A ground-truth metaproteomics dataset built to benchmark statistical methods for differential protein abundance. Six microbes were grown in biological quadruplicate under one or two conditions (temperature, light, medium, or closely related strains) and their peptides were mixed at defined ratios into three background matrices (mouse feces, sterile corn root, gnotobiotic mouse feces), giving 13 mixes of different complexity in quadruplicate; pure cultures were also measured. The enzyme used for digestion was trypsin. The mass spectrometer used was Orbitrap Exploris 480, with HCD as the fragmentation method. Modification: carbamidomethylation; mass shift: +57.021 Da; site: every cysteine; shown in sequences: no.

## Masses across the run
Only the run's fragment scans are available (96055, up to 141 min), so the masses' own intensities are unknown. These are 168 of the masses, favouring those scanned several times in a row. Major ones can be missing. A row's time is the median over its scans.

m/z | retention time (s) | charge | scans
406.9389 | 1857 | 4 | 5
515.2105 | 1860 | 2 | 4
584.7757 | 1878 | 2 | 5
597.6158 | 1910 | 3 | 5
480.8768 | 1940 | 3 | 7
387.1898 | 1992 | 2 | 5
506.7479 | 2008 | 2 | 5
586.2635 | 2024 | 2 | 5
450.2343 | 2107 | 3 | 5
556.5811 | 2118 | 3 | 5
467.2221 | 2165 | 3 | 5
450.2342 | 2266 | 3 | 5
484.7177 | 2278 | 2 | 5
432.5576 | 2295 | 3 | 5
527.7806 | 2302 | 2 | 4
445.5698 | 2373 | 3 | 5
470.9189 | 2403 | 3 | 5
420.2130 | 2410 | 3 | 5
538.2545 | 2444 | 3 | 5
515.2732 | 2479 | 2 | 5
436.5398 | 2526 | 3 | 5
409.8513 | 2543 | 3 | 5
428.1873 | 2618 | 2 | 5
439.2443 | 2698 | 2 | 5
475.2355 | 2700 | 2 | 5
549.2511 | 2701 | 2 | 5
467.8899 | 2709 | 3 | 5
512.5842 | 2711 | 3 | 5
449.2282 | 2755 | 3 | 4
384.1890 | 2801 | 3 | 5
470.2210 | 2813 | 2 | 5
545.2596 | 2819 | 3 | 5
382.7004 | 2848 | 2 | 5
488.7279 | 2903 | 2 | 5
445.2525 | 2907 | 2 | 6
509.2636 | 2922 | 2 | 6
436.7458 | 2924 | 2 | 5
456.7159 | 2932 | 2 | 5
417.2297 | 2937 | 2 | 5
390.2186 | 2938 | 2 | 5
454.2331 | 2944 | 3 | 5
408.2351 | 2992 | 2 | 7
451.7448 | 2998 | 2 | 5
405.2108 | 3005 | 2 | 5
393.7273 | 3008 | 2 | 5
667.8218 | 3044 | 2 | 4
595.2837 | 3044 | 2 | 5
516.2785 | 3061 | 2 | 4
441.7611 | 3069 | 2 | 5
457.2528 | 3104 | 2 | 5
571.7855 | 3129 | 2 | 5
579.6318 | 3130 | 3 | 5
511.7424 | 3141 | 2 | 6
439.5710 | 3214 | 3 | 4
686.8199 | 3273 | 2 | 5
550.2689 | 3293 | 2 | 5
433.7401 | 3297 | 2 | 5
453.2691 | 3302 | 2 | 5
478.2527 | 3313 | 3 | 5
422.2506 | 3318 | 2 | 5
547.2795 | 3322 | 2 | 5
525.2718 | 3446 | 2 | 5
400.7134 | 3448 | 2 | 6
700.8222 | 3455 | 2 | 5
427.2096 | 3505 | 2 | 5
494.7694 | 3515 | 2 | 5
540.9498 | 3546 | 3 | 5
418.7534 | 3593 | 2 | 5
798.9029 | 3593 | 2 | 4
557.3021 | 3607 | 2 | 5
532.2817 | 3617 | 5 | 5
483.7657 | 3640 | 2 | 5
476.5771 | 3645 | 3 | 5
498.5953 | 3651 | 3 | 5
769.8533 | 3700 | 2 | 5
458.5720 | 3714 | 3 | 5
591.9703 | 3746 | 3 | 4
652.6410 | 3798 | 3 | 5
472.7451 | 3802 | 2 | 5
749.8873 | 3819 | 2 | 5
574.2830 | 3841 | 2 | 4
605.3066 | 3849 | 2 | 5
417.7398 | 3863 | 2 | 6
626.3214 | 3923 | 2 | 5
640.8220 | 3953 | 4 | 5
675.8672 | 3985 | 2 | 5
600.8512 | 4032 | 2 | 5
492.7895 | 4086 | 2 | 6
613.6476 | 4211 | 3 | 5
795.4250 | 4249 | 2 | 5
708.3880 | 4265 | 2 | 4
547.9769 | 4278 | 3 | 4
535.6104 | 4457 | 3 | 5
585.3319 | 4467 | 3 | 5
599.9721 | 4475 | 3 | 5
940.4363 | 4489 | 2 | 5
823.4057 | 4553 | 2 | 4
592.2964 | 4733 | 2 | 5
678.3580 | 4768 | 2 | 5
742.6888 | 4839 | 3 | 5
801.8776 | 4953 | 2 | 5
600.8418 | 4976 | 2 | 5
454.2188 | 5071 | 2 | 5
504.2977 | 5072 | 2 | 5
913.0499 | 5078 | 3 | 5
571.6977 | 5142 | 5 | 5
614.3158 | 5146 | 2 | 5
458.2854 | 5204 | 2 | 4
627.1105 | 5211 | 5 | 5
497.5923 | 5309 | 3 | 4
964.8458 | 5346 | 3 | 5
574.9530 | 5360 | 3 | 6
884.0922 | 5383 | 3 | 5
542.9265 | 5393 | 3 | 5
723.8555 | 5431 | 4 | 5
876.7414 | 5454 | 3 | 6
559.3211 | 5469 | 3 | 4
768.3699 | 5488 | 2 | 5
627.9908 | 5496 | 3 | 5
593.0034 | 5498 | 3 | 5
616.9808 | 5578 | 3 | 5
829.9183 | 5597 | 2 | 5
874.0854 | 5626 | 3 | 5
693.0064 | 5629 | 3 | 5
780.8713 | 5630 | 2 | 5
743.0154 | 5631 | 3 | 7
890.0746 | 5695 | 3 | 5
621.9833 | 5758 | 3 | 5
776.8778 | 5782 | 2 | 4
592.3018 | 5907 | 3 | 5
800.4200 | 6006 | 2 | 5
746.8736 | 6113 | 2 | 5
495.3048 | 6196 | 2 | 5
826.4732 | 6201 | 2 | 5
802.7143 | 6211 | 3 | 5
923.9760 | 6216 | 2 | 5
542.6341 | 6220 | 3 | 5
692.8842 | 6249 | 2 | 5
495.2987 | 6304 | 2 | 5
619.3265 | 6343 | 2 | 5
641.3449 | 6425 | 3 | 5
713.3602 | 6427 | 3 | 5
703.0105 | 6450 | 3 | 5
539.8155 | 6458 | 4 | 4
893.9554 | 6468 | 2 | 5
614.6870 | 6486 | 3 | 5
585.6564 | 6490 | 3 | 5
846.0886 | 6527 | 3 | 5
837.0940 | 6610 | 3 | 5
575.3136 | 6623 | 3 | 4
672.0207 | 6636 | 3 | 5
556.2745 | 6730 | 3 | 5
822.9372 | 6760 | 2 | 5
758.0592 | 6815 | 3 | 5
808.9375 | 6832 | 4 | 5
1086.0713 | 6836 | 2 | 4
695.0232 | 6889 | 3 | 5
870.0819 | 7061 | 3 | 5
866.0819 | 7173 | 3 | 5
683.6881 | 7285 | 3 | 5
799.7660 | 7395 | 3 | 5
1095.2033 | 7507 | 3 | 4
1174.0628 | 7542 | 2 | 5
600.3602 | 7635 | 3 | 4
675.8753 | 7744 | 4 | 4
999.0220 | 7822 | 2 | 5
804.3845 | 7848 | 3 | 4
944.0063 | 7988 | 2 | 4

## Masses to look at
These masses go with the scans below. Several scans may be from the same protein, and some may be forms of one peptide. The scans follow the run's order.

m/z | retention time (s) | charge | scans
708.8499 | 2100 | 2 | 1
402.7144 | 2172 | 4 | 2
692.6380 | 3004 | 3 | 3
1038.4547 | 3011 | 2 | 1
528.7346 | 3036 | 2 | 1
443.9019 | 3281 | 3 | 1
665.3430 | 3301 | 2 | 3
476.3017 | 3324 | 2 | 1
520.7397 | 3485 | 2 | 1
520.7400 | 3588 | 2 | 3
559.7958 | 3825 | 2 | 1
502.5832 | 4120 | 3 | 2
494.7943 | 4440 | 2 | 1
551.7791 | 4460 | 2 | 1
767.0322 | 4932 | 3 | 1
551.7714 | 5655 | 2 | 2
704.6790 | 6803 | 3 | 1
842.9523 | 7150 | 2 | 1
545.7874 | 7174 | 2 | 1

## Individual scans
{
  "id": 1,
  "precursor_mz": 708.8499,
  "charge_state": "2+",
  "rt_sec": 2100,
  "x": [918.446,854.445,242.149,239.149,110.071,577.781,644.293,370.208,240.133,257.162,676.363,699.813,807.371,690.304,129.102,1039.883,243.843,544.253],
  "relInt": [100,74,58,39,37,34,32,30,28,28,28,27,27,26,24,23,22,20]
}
Leading candidate: QLGEAEEDVASLR (uncertain)
From: Uncharacterized protein (CHLRE_05g239550v5, A0A2K3DT37, Chlamydomonas reinhardtii), if the peptide is right
Peak assignments: 242.149 (b2), 918.446 (y8)

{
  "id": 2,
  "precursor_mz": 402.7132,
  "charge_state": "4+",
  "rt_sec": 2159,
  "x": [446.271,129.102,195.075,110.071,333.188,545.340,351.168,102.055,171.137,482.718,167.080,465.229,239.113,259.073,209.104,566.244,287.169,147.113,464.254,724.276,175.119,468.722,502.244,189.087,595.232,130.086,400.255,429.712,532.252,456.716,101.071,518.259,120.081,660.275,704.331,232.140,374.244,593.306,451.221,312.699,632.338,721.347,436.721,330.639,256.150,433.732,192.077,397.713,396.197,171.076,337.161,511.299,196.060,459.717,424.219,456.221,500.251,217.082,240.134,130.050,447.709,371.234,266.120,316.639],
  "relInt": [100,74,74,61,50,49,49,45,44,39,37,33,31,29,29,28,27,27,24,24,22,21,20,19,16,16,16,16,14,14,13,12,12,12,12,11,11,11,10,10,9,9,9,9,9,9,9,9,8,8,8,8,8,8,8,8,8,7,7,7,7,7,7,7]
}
Leading candidate: SEKPHM(+15.99)THVVLTGR (secure)
From: Corrinoid adenosyltransferase (cobO, Q1MFF5, Rhizobium johnstonii)
Peak assignments: 102.055 (immonium E), 110.071 (immonium H), 175.119 (y1), 189.087 (a2), 217.082 (b2), 232.140 (y2), 333.188 (y3), 424.219 (b4-H2O), 446.271 (y4), 482.718 (b8++), 532.252 (b9++), 545.340 (y5), 632.338 (y11++)

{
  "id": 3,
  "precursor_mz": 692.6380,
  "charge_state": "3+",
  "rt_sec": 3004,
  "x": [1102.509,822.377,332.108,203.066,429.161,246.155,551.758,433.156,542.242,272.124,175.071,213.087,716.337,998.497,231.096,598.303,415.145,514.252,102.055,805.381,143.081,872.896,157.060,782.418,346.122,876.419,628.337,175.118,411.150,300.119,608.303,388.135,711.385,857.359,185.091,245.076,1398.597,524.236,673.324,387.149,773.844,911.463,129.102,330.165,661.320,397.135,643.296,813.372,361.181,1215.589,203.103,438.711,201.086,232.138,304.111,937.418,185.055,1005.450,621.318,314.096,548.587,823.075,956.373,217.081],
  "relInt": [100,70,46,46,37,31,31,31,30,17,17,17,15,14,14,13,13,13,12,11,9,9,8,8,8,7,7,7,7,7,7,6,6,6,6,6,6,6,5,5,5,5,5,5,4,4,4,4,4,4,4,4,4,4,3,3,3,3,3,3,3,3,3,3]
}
Leading candidate: SDETPDSEIPEAGSGKDDAR (secure)
From: Corrinoid adenosyltransferase (cobO, Q1MFF5, Rhizobium johnstonii)
Peak assignments: 102.055 (immonium E), 175.071 (a2), 175.118 (y1), 185.055 (b2-H2O), 185.091 (internal PD-CO), 201.086 (internal EA), 203.066 (b2), 203.103 (internal ET-CO), 213.087 (internal PD), 217.081 (internal SE), 231.096 (internal ET), 245.076 (internal DE), 246.155 (y2), 300.119 (internal PDS), 304.111 (a3), 314.096 (b3-H2O), 330.165 (internal SEI), 332.108 (b3), 346.122 (internal DET), 361.181 (y3), 415.145 (b4-H2O), 429.161 (internal PDSE), 433.156 (b4), 438.711 (y9++), 542.242 (internal PDSEI), 551.758 (y11++), 608.303 (y12++), 661.320 (y6), 716.337 (y14++), 773.844 (y15++), 805.381 (y8), 813.372 (y16-H2O++), 822.377 (y16++), 872.896 (y17++), 876.419 (y9), 937.418 (y18++), 956.373 (b9-H2O), 1005.450 (y10), 1102.509 (y11), 1215.589 (y12)
Likely also present: AAEISEALGTAHGR (2+), giving 143.081 (b2), 232.138 (y2), 272.124 (b3), 598.303 (y6), 711.385 (y7), 911.463 (y9), 998.497 (y10)

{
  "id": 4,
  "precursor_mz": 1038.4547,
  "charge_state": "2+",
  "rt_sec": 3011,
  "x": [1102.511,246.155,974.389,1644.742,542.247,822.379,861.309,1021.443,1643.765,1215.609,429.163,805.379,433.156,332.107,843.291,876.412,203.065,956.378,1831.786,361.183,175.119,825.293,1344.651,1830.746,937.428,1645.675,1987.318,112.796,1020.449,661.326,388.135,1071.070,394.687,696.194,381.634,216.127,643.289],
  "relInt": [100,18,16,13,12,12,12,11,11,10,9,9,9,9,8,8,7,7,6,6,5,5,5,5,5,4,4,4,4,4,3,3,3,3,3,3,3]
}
Same neutral mass as scan 3, at another charge and at about the same time. Shared peaks include scan 3's y3, y6, y8, y9, y11, y12, y16++ and y18++.
Leading candidate: SDETPDSEIPEAGSGKDDAR (secure)
From: Corrinoid adenosyltransferase (cobO, Q1MFF5, Rhizobium johnstonii)
Peak assignments: 175.119 (y1), 203.065 (b2), 246.155 (y2), 332.107 (b3), 361.183 (y3), 429.163 (internal PDSE), 433.156 (b4), 542.247 (internal PDSEI), 661.326 (y6), 805.379 (y8), 822.379 (y16++), 843.291 (b8-H2O), 861.309 (b8), 876.412 (y9), 937.428 (y18++), 956.378 (b9-H2O), 974.389 (b9), 1102.511 (y11), 1215.609 (y12), 1344.651 (y13), 1643.765 (y16), 1830.746 (b18)

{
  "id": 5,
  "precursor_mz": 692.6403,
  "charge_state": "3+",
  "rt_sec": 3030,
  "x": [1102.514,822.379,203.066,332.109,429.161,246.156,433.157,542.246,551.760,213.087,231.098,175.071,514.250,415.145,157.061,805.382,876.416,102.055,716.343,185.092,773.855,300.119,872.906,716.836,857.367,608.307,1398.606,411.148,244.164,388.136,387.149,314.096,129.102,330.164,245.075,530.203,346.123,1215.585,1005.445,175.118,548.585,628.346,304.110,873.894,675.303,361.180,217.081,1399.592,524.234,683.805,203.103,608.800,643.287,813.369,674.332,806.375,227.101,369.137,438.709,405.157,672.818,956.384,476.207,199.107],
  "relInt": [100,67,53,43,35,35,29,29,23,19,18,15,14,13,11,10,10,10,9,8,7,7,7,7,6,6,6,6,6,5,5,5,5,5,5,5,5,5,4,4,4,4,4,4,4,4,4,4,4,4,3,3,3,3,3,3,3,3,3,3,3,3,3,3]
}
The same neutral mass as scan 4, in a different charge state and at about the same time. The peaks in common include scan 4's y1, y2, y3, y8, y9, y11, y12 and y16++.
Leading candidate: SDETPDSEIPEAGSGKDDAR (secure)
From: Corrinoid adenosyltransferase (cobO, Q1MFF5, Rhizobium johnstonii)
Peak assignments: 102.055 (immonium E), 175.071 (a2), 175.118 (y1), 185.092 (internal PD-CO), 199.107 (internal TP), 203.066 (b2), 203.103 (internal ET-CO), 213.087 (internal PD), 217.081 (internal SE), 227.101 (internal PE), 231.098 (internal ET), 245.075 (internal DE), 246.156 (y2), 300.119 (internal PDS), 304.110 (a3), 314.096 (b3-H2O), 330.164 (internal SEI), 332.109 (b3), 346.123 (internal DET), 361.180 (y3), 415.145 (b4-H2O), 429.161 (internal PDSE), 433.157 (b4), 438.709 (y9++), 476.207 (y4), 530.203 (b5), 542.246 (internal PDSEI), 551.760 (y11++), 608.307 (y12++), 672.818 (y13++), 716.343 (y14++), 773.855 (y15++), 805.382 (y8), 813.369 (y16-H2O++), 822.379 (y16++), 872.906 (y17++), 876.416 (y9), 956.384 (b9-H2O), 1005.445 (y10), 1102.514 (y11), 1215.585 (y12)

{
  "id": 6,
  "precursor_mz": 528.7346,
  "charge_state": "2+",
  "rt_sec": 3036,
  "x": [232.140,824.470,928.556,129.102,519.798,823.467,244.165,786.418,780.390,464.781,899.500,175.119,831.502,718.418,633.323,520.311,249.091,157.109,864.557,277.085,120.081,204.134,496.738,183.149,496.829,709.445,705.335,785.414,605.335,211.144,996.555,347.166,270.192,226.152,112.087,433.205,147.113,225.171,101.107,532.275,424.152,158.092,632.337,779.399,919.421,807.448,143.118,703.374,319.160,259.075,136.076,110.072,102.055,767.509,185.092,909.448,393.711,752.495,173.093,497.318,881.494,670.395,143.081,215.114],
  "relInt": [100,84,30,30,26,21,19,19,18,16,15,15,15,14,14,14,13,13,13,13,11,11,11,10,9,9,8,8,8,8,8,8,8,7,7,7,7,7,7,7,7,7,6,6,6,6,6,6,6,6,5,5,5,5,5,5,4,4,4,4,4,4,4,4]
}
Leading candidate: M(+15.99)TIDFNDGK (probable)
From: a variant or close relative of DUF1349 domain-containing protein (pRL110453, Q1M5T3, Rhizobium johnstonii)
Peak assignments: 101.107 (immonium K), 120.081 (immonium F), 129.102 (y1-H2O), 147.113 (y1), 185.092 (b2-CH4SO), 204.134 (y2), 249.091 (b2), 319.160 (y3), 433.205 (y4), 496.738 (p-CH4SO++)
Likely also present: KPLILM(+15.99)TPK (2+), giving 244.165 (y2), 605.335 (y5), 718.418 (y6), 831.502 (y7), 928.556 (y8)

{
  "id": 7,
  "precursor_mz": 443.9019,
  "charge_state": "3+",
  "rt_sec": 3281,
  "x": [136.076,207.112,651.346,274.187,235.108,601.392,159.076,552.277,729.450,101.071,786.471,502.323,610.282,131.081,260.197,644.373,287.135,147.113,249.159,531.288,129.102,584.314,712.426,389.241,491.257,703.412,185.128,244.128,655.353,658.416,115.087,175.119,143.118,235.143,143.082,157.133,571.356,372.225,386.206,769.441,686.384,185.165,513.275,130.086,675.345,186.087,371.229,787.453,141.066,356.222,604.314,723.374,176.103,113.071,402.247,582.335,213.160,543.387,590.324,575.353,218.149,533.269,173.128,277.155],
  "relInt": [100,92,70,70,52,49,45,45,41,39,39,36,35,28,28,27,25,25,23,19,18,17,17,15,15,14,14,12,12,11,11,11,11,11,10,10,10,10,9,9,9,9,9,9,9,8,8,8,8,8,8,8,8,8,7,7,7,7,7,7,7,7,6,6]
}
Leading candidate: ARDVAAAAAAWEK (probable)
From: Corrinoid adenosyltransferase (cobO, Q1MFF5, Rhizobium johnstonii)
Peak assignments: 129.102 (y1-H2O), 130.086 (y1-NH3), 147.113 (y1), 513.275 (b5), 533.269 (y4), 584.314 (b6), 604.314 (y5), 655.353 (b7), 675.345 (y6)
Likely also present: TGQVIELK (2+), giving 159.076 (b2), 260.197 (y2), 287.135 (b3), 386.206 (b4), 389.241 (y3), 502.323 (y4), 601.392 (y5), 729.450 (y6), 786.471 (y7)

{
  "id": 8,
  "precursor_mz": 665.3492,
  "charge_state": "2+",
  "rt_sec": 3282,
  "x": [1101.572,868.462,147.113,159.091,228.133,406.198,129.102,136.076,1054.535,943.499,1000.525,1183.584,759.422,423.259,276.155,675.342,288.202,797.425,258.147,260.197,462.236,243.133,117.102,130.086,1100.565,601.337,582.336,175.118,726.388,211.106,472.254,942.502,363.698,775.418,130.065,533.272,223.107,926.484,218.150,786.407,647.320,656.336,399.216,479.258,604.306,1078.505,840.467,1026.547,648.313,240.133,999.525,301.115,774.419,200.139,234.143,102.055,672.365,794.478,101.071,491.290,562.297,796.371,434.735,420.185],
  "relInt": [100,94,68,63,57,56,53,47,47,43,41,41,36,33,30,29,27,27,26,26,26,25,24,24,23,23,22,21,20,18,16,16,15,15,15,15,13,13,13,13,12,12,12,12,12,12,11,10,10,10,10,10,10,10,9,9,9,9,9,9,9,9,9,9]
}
The same neutral mass as scan 7, in a different charge state and at about the same time. The peaks in common include that scan's y1, y4, y5 and y6.
Leading candidate: ARDVAAAAAAWEK (secure)
From: Corrinoid adenosyltransferase (cobO, Q1MFF5, Rhizobium johnstonii)
Peak assignments: 102.055 (immonium E), 129.102 (y1-H2O), 130.086 (y1-NH3), 147.113 (y1), 159.091 (immonium W), 258.147 (y2-H2O), 276.155 (y2), 363.698 (b8++), 399.216 (b9++), 434.735 (b10++), 462.236 (y3), 533.272 (y4), 604.306 (y5), 675.342 (y6), 726.388 (b8), 797.425 (b9), 840.467 (a10), 868.462 (b10), 1026.547 (a11), 1054.535 (b11), 1183.584 (b12)

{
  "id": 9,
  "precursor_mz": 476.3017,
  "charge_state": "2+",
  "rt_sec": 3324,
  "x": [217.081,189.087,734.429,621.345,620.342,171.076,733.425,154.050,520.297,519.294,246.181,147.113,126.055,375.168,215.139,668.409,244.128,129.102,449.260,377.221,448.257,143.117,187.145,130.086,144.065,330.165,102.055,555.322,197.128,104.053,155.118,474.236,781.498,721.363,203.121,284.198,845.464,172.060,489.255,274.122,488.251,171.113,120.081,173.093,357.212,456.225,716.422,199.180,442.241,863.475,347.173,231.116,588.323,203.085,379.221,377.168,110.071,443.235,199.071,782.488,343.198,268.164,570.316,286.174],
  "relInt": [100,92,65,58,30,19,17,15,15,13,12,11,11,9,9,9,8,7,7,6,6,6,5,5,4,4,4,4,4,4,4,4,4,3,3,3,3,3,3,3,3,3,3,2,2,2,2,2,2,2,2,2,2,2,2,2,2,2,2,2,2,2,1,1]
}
Leading candidate: GLIIIHTGK (probable)
From: Corrinoid adenosyltransferase (cobO, Q1MFF5, Rhizobium johnstonii)
Peak assignments: 110.071 (immonium H), 129.102 (y1-H2O), 130.086 (y1-NH3), 143.117 (a2), 147.113 (y1), 171.113 (b2), 284.198 (b3), 442.241 (y4), 555.322 (y5), 668.409 (y6), 781.498 (y7)
Likely also present: SEITAAMVK (2+), giving 217.081 (b2), 246.181 (y2), 330.165 (b3), 377.221 (y3), 448.257 (y4), 519.294 (y5), 620.342 (y6), 733.425 (y7)

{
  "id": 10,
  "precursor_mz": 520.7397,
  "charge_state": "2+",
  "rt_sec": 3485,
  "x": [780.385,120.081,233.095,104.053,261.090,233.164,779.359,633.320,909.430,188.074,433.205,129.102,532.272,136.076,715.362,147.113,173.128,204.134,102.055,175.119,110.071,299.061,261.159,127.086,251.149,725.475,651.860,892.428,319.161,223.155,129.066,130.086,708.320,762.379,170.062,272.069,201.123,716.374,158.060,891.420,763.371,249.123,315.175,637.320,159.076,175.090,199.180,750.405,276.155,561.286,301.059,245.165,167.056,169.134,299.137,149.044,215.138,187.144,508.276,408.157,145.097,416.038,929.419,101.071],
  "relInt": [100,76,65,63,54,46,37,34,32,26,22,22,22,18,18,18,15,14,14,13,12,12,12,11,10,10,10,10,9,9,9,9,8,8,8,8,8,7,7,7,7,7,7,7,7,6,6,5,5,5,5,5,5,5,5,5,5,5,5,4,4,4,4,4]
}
Against scan 6, this peptide measures about 15.99 Da lighter. Recurring here: that scan's y1, y2, y3 and y4. Moved by the same mass: that scan's b2 to 233.095.
Leading candidate: MTIDFNDGK (probable)
From: a variant or close relative of DUF1349 domain-containing protein (pRL110453, Q1M5T3, Rhizobium johnstonii)
Peak assignments: 104.053 (immonium M), 120.081 (immonium F), 129.102 (y1-H2O), 130.086 (y1-NH3), 147.113 (y1), 204.134 (y2), 233.095 (b2), 319.161 (y3), 433.205 (y4), 891.420 (y8-H2O), 909.430 (y8)

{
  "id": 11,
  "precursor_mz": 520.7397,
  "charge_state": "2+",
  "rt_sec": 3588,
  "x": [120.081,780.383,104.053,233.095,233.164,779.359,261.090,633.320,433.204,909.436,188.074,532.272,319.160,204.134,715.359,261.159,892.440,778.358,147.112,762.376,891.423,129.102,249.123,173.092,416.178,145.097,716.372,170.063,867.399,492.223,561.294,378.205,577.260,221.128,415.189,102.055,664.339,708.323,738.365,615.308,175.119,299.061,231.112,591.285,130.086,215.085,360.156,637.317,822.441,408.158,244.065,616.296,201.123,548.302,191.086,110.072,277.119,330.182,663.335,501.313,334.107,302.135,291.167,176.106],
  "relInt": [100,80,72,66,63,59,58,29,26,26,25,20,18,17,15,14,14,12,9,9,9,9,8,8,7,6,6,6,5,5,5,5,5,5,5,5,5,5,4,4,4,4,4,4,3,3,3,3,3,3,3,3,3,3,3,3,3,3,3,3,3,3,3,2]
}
Same precursor as scan 10, but 2 min later. The peaks in common include scan 10's b2, y1, y2, y3, y4 and y8.
Leading candidate: MTIDFNDGK (probable)
From: a variant or close relative of DUF1349 domain-containing protein (pRL110453, Q1M5T3, Rhizobium johnstonii)
Peak assignments: 104.053 (immonium M), 120.081 (immonium F), 129.102 (y1-H2O), 130.086 (y1-NH3), 147.112 (y1), 204.134 (y2), 215.085 (b2-H2O), 233.095 (b2), 302.135 (y3-NH3), 319.160 (y3), 415.189 (y4-H2O), 416.178 (y4-NH3), 433.204 (y4), 891.423 (y8-H2O), 909.436 (y8)
Likely also present: FLDDAVSSGK (2+), giving 261.159 (b2), 291.167 (y3), 548.302 (y6), 663.335 (y7), 778.358 (y8)

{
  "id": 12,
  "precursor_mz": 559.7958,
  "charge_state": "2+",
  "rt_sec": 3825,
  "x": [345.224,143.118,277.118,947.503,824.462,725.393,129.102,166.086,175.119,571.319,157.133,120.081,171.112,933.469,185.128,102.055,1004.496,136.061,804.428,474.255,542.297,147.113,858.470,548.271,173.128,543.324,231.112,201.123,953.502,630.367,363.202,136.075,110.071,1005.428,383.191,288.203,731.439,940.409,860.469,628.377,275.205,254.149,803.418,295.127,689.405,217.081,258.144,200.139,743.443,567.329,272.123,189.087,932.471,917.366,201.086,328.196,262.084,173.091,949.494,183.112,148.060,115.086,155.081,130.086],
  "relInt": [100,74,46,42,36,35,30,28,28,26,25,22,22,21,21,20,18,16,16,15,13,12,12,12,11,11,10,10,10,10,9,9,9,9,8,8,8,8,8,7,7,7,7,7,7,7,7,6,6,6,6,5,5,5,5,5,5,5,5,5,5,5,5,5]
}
Leading candidate: SGIKGQPGVEF (secure)
From: Corrinoid adenosyltransferase (cobO, Q1MFF5, Rhizobium johnstonii)
Peak assignments: 102.055 (immonium E), 120.081 (immonium F), 166.086 (y1), 254.149 (internal PGV), 258.144 (b3), 277.118 (y2-H2O), 295.127 (y2), 363.202 (b8++), 383.191 (internal PGVE), 548.271 (y5), 571.319 (b6), 725.393 (b8), 824.462 (b9), 953.502 (b10)
Likely also present: NM(+15.99)DLSPTGIR (2+), giving 175.119 (y1), 262.084 (b2), 288.203 (y2), 345.224 (y3), 543.324 (y5), 743.443 (y7), 858.470 (y8)

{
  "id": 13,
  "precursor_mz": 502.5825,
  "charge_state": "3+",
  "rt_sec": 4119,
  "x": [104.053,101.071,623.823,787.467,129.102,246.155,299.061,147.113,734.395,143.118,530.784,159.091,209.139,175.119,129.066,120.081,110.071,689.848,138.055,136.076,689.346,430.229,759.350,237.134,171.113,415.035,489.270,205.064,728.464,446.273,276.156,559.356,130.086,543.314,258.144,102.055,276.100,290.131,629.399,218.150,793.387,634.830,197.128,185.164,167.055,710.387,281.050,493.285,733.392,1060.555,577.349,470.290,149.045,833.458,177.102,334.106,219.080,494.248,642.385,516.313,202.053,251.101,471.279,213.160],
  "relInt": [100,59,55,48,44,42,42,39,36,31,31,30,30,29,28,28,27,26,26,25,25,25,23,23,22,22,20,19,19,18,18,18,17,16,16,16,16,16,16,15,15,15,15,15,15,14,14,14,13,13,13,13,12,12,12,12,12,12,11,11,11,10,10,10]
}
Leading candidate: GAMWTGERDLIEK (favoured)
From: Corrinoid adenosyltransferase (cobO, Q1MFF5, Rhizobium johnstonii), if the peptide is right
Peak assignments: 101.071 (a2), 102.055 (immonium E), 104.053 (immonium M), 129.066 (b2), 129.102 (y1-H2O), 130.086 (y1-NH3), 147.113 (y1), 159.091 (immonium W), 258.144 (y2-H2O), 276.156 (y2), 530.784 (y9++), 623.823 (y10++), 689.346 (y11++), 689.848 (y11++ iso1), 1060.555 (y9)

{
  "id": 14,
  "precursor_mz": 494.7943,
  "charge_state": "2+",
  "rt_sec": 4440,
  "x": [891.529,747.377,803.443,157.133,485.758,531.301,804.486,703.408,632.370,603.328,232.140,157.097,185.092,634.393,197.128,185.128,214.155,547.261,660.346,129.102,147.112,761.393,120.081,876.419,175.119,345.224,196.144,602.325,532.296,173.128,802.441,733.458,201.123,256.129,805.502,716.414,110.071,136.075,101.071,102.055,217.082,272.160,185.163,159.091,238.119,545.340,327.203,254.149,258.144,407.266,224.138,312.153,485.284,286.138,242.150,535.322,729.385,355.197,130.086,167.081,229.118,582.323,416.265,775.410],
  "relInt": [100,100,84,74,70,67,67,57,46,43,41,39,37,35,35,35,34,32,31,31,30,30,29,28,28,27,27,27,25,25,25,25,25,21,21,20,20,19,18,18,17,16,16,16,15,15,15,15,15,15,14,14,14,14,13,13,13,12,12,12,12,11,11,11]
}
Leading candidate: PSAVVQFIK (secure)
From: Corrinoid adenosyltransferase (cobO, Q1MFF5, Rhizobium johnstonii)
Peak assignments: 101.071 (immonium Q), 120.081 (immonium F), 129.102 (y1-H2O), 130.086 (y1-NH3), 147.112 (y1), 157.097 (a2), 167.081 (b2-H2O), 185.092 (b2), 238.119 (b3-H2O), 256.129 (b3), 258.144 (internal SAV), 327.203 (a4), 355.197 (b4), 407.266 (y3), 535.322 (y4), 582.323 (b6), 634.393 (y5), 729.385 (b7), 733.458 (y6), 891.529 (y8)

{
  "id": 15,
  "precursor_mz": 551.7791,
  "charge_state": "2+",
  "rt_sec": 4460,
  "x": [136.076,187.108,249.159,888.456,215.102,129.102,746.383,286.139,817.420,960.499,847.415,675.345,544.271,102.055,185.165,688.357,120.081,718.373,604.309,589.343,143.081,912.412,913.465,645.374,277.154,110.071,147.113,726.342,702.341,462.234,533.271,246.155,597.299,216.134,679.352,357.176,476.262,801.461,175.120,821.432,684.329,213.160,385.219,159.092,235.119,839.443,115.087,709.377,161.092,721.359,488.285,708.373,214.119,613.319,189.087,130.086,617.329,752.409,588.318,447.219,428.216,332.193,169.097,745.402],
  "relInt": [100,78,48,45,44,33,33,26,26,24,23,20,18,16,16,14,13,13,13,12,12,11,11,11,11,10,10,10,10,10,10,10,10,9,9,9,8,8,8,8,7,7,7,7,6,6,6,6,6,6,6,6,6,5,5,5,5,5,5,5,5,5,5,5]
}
Relative to scan 8, the neutral mass is about 227.14 Da lighter. The peaks in common include that scan's y1, y3, y4, y5 and y6.
Leading candidate: DVAAAAAAWEK (secure)
From: Corrinoid adenosyltransferase (cobO, Q1MFF5, Rhizobium johnstonii)
Peak assignments: 102.055 (immonium E), 129.102 (y1-H2O), 130.086 (y1-NH3), 147.113 (y1), 159.092 (immonium W), 187.108 (a2), 214.119 (internal AAA), 215.102 (b2), 286.139 (b3), 357.176 (b4), 428.216 (b5), 462.234 (y3), 533.271 (y4), 604.309 (y5), 675.345 (y6), 746.383 (y7), 817.420 (y8), 888.456 (y9)
Likely also present: YLEASKLETEIEAR (3+), giving 175.120 (y1), 246.155 (y2), 277.154 (b2), 488.285 (y4), 617.329 (y5), 718.373 (y6), 847.415 (y7), 960.499 (y8)

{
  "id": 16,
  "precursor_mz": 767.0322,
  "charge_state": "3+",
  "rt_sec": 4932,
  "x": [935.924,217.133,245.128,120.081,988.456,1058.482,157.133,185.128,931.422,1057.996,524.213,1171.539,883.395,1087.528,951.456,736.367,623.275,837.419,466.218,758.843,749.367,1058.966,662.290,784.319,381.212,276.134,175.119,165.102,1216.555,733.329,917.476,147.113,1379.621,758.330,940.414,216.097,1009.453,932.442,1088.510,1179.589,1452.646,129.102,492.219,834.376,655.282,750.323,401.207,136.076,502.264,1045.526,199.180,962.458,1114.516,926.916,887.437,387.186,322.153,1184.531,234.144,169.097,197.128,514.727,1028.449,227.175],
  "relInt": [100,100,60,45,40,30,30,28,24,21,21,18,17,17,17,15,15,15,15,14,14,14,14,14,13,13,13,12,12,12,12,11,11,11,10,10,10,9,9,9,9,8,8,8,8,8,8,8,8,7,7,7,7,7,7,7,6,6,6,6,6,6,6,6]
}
Leading candidate: LAPFPAADHYEVGPTACTPER (secure)
From: DUF1349 domain-containing protein (pRL110453, Q1M5T3, Rhizobium johnstonii)
Peak assignments: 120.081 (immonium F), 136.076 (immonium Y), 157.133 (a2), 169.097 (internal AP), 175.119 (y1), 185.128 (b2), 217.133 (internal PF-CO), 245.128 (internal PF), 401.207 (y3), 466.218 (y8++), 492.219 (internal PAADH), 502.264 (y4), 655.282 (internal PAADHY), 662.290 (y5), 733.329 (y6), 750.323 (y13-NH3++), 758.843 (y13++), 834.376 (y7), 926.916 (y17-H2O++), 931.422 (y8), 935.924 (y17++), 988.456 (y9), 1009.453 (y18++), 1057.996 (y19++), 1087.528 (y10), 1216.555 (y11), 1379.621 (y12)

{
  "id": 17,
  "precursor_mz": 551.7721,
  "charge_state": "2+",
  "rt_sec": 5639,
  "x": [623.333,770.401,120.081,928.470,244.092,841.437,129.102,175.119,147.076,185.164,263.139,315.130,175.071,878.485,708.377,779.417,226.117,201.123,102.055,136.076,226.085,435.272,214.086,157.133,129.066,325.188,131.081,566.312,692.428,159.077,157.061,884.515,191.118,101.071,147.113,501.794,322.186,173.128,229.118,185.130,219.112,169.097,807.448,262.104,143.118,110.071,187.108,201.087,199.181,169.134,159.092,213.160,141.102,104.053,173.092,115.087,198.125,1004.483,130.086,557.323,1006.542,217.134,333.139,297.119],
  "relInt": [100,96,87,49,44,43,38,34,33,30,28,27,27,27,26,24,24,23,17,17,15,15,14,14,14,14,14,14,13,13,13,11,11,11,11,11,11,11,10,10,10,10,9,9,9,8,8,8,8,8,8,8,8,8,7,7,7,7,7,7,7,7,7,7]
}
Leading candidate: SSSAFGMIFR (secure)
From: Corrinoid adenosyltransferase (cobO, Q1MFF5, Rhizobium johnstonii)
Peak assignments: 104.053 (immonium M), 120.081 (immonium F), 131.081 (internal SA-CO), 147.076 (a2), 157.061 (b2-H2O), 159.077 (internal SA), 175.071 (b2), 175.119 (y1), 191.118 (internal AF-CO), 219.112 (internal AF), 244.092 (b3-H2O), 262.104 (b3), 315.130 (b4-H2O), 322.186 (y2), 333.139 (b4), 435.272 (y3), 566.312 (y4), 623.333 (y5), 770.401 (y6), 841.437 (y7), 928.470 (y8)

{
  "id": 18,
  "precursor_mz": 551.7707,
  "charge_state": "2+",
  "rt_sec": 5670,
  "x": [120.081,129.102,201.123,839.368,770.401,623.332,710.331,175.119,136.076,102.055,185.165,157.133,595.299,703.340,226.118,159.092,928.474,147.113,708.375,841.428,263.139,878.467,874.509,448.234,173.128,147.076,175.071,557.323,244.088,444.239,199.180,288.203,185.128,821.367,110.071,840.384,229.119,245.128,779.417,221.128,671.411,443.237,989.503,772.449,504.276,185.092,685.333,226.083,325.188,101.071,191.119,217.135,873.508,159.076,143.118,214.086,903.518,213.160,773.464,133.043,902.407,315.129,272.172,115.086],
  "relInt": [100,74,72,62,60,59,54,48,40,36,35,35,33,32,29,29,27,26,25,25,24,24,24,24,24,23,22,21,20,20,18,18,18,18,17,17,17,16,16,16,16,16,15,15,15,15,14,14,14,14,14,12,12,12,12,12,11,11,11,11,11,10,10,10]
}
The same precursor as scan 17. Shared peaks include that scan's b2, y1, y5, y6, y7 and y8.
Leading candidate: SSSAFGMIFR (secure)
From: Corrinoid adenosyltransferase (cobO, Q1MFF5, Rhizobium johnstonii)
Peak assignments: 120.081 (immonium F), 147.076 (a2), 175.071 (b2), 175.119 (y1), 244.088 (b3-H2O), 315.129 (b4-H2O), 623.332 (y5), 770.401 (y6), 841.428 (y7), 928.474 (y8)
Likely also present: GDKPFASIEDFCLR (3+), giving 288.203 (y2), 448.234 (y3), 595.299 (y4), 703.340 (b7), 710.331 (y5), 839.368 (y6)

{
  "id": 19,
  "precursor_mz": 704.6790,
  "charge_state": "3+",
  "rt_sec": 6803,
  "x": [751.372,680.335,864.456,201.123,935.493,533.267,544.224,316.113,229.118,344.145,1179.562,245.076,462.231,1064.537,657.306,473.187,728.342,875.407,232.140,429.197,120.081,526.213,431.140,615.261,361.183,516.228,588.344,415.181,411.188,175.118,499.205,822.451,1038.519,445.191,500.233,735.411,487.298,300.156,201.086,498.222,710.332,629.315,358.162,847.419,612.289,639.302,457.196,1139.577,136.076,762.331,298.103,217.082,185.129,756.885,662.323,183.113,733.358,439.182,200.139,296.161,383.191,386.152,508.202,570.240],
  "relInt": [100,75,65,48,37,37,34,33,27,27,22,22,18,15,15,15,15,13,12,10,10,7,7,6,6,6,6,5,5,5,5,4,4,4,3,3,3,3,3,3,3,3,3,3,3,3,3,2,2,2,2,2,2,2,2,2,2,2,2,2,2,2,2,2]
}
Leading candidate: DSGHFLAFPTTDSFTAQIR with an M+1 precursor (secure)
From: DUF1349 domain-containing protein (pRL110453, Q1M5T3, Rhizobium johnstonii)
Peak assignments: 120.081 (immonium F), 175.118 (y1), 429.197 (b8-H2O++), 487.298 (y4), 526.213 (b5-H2O), 544.224 (b5), 588.344 (y5), 657.306 (b6), 710.332 (b7-H2O), 728.342 (b7), 735.411 (y6), 762.331 (b14++), 822.451 (y7), 875.407 (b8), 1038.519 (y9), 1139.577 (y10)

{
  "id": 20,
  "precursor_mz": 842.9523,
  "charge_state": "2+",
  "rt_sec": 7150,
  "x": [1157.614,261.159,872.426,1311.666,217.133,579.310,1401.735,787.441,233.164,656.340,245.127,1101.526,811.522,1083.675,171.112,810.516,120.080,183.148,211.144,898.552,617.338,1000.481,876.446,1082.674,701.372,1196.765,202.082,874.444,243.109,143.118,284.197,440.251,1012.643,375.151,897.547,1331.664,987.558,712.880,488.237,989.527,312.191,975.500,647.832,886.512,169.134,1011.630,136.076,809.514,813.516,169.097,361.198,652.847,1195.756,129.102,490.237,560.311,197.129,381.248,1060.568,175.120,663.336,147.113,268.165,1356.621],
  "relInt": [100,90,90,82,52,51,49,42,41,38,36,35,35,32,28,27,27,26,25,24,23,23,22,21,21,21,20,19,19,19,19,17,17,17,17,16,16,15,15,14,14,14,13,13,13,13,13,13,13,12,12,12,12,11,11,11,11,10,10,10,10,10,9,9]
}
Leading candidate: FLLPLTQPVEGEWR (secure)
From: Nucleotidyl transferase AbiEii/AbiGii toxin family protein (pRL100221, Q1M7T1, Rhizobium johnstonii)
Peak assignments: 120.080 (immonium F), 175.120 (y1), 233.164 (a2), 261.159 (b2), 312.191 (internal PLT), 361.198 (y2), 440.251 (internal PLTQ), 490.237 (y3), 647.832 (y11-NH3++), 656.340 (y11++), 712.880 (y12++), 872.426 (y7), 1000.481 (y8), 1101.526 (y9), 1311.666 (y11)
Likely also present: GLLPFPAINVNDSVTK (2+), giving 147.113 (y1), 171.112 (b2), 284.197 (b3), 381.248 (b4), 876.446 (y8), 989.527 (y9), 1060.568 (y10), 1157.614 (y11), 1401.735 (y13)

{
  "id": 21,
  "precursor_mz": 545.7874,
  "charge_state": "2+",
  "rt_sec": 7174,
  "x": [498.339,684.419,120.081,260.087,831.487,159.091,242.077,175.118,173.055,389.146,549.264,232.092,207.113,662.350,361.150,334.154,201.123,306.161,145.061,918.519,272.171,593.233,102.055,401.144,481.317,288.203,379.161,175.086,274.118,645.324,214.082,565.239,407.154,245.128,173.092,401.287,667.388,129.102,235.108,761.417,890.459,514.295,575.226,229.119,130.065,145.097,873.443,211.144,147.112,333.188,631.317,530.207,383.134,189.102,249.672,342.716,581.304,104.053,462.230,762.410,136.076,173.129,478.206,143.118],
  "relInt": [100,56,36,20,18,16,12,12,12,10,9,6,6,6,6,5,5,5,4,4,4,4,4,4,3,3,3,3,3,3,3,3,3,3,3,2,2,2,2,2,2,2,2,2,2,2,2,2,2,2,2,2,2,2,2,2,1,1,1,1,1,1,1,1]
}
Leading candidate: DGSFWPLLR (secure)
From: DUF1349 domain-containing protein (pRL110453, Q1M5T3, Rhizobium johnstonii)
Peak assignments: 120.081 (immonium F), 145.061 (a2), 159.091 (immonium W), 173.055 (b2), 175.118 (y1), 207.113 (internal SF-CO), 211.144 (internal PL), 232.092 (a3), 235.108 (internal SF), 242.077 (b3-H2O), 249.672 (y4++), 260.087 (b3), 288.203 (y2), 306.161 (internal FW-CO), 334.154 (internal FW), 342.716 (y5++), 379.161 (a4), 389.146 (b4-H2O), 401.287 (y3), 407.154 (b4), 478.206 (internal GSFW), 481.317 (y4-NH3), 498.339 (y4), 565.239 (a5), 575.226 (b5-H2O), 593.233 (b5), 667.388 (y5-NH3), 684.419 (y5), 831.487 (y6), 918.519 (y7)
Likely also present: TAEPFVVEVLSEASR (3+), giving 173.092 (b2), 333.188 (y3), 462.230 (y4), 549.264 (y5), 645.324 (b6), 662.350 (y6), 761.417 (y7), 890.459 (y8)

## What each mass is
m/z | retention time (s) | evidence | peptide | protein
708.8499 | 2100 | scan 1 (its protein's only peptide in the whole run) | QLGEAEEDVASLR (only a guess) | Uncharacterized protein (A0A2K3DT37), if the peptide is right (rests on one peptide)
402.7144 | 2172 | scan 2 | SEKPHM(+15.99)THVVLTGR | cobO
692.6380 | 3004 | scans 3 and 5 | SDETPDSEIPEAGSGKDDAR | cobO
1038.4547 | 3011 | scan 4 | SDETPDSEIPEAGSGKDDAR | cobO
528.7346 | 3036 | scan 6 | M(+15.99)TIDFNDGK | a variant or close relative of DUF1349 domain-containing protein (Q1M5T3)
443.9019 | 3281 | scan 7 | ARDVAAAAAAWEK | cobO
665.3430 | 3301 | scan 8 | ARDVAAAAAAWEK | cobO
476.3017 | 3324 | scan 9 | GLIIIHTGK | cobO
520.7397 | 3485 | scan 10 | MTIDFNDGK | a variant or close relative of DUF1349 domain-containing protein (Q1M5T3)
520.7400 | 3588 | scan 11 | MTIDFNDGK | a variant or close relative of DUF1349 domain-containing protein (Q1M5T3)
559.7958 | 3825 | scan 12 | SGIKGQPGVEF | cobO
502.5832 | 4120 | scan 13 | GAMWTGERDLIEK (uncertain) | cobO, if the peptide is right
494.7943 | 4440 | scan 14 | PSAVVQFIK | cobO
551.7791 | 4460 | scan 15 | DVAAAAAAWEK | cobO
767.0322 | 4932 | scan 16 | LAPFPAADHYEVGPTACTPER | DUF1349 domain-containing protein (Q1M5T3)
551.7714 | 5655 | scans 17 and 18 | SSSAFGMIFR | cobO
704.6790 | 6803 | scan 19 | DSGHFLAFPTTDSFTAQIR with an M+1 precursor | DUF1349 domain-containing protein (Q1M5T3)
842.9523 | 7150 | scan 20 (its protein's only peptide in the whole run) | FLLPLTQPVEGEWR | Nucleotidyl transferase AbiEii/AbiGii toxin family protein (Q1M7T1) (rests on one peptide)
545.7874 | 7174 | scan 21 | DGSFWPLLR | DUF1349 domain-containing protein (Q1M5T3)

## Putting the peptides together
- Scans 2, 3, 4, 5, 7, 8, 9, 12, 14, 15, 17 and 18: 8 peptides of Corrinoid adenosyltransferase (cobO, Q1MFF5, Rhizobium johnstonii). These scans cover residues 2-21, 45-53, 58-67, 74-82, 118-130, 168-181 and 206-216 of its 216 residues. Scan 13 may belong here too.
- Scans 6, 10, 11, 16, 19 and 21: 4 peptides of DUF1349 domain-containing protein (pRL110453, Q1M5T3, Rhizobium johnstonii) or of its close relatives.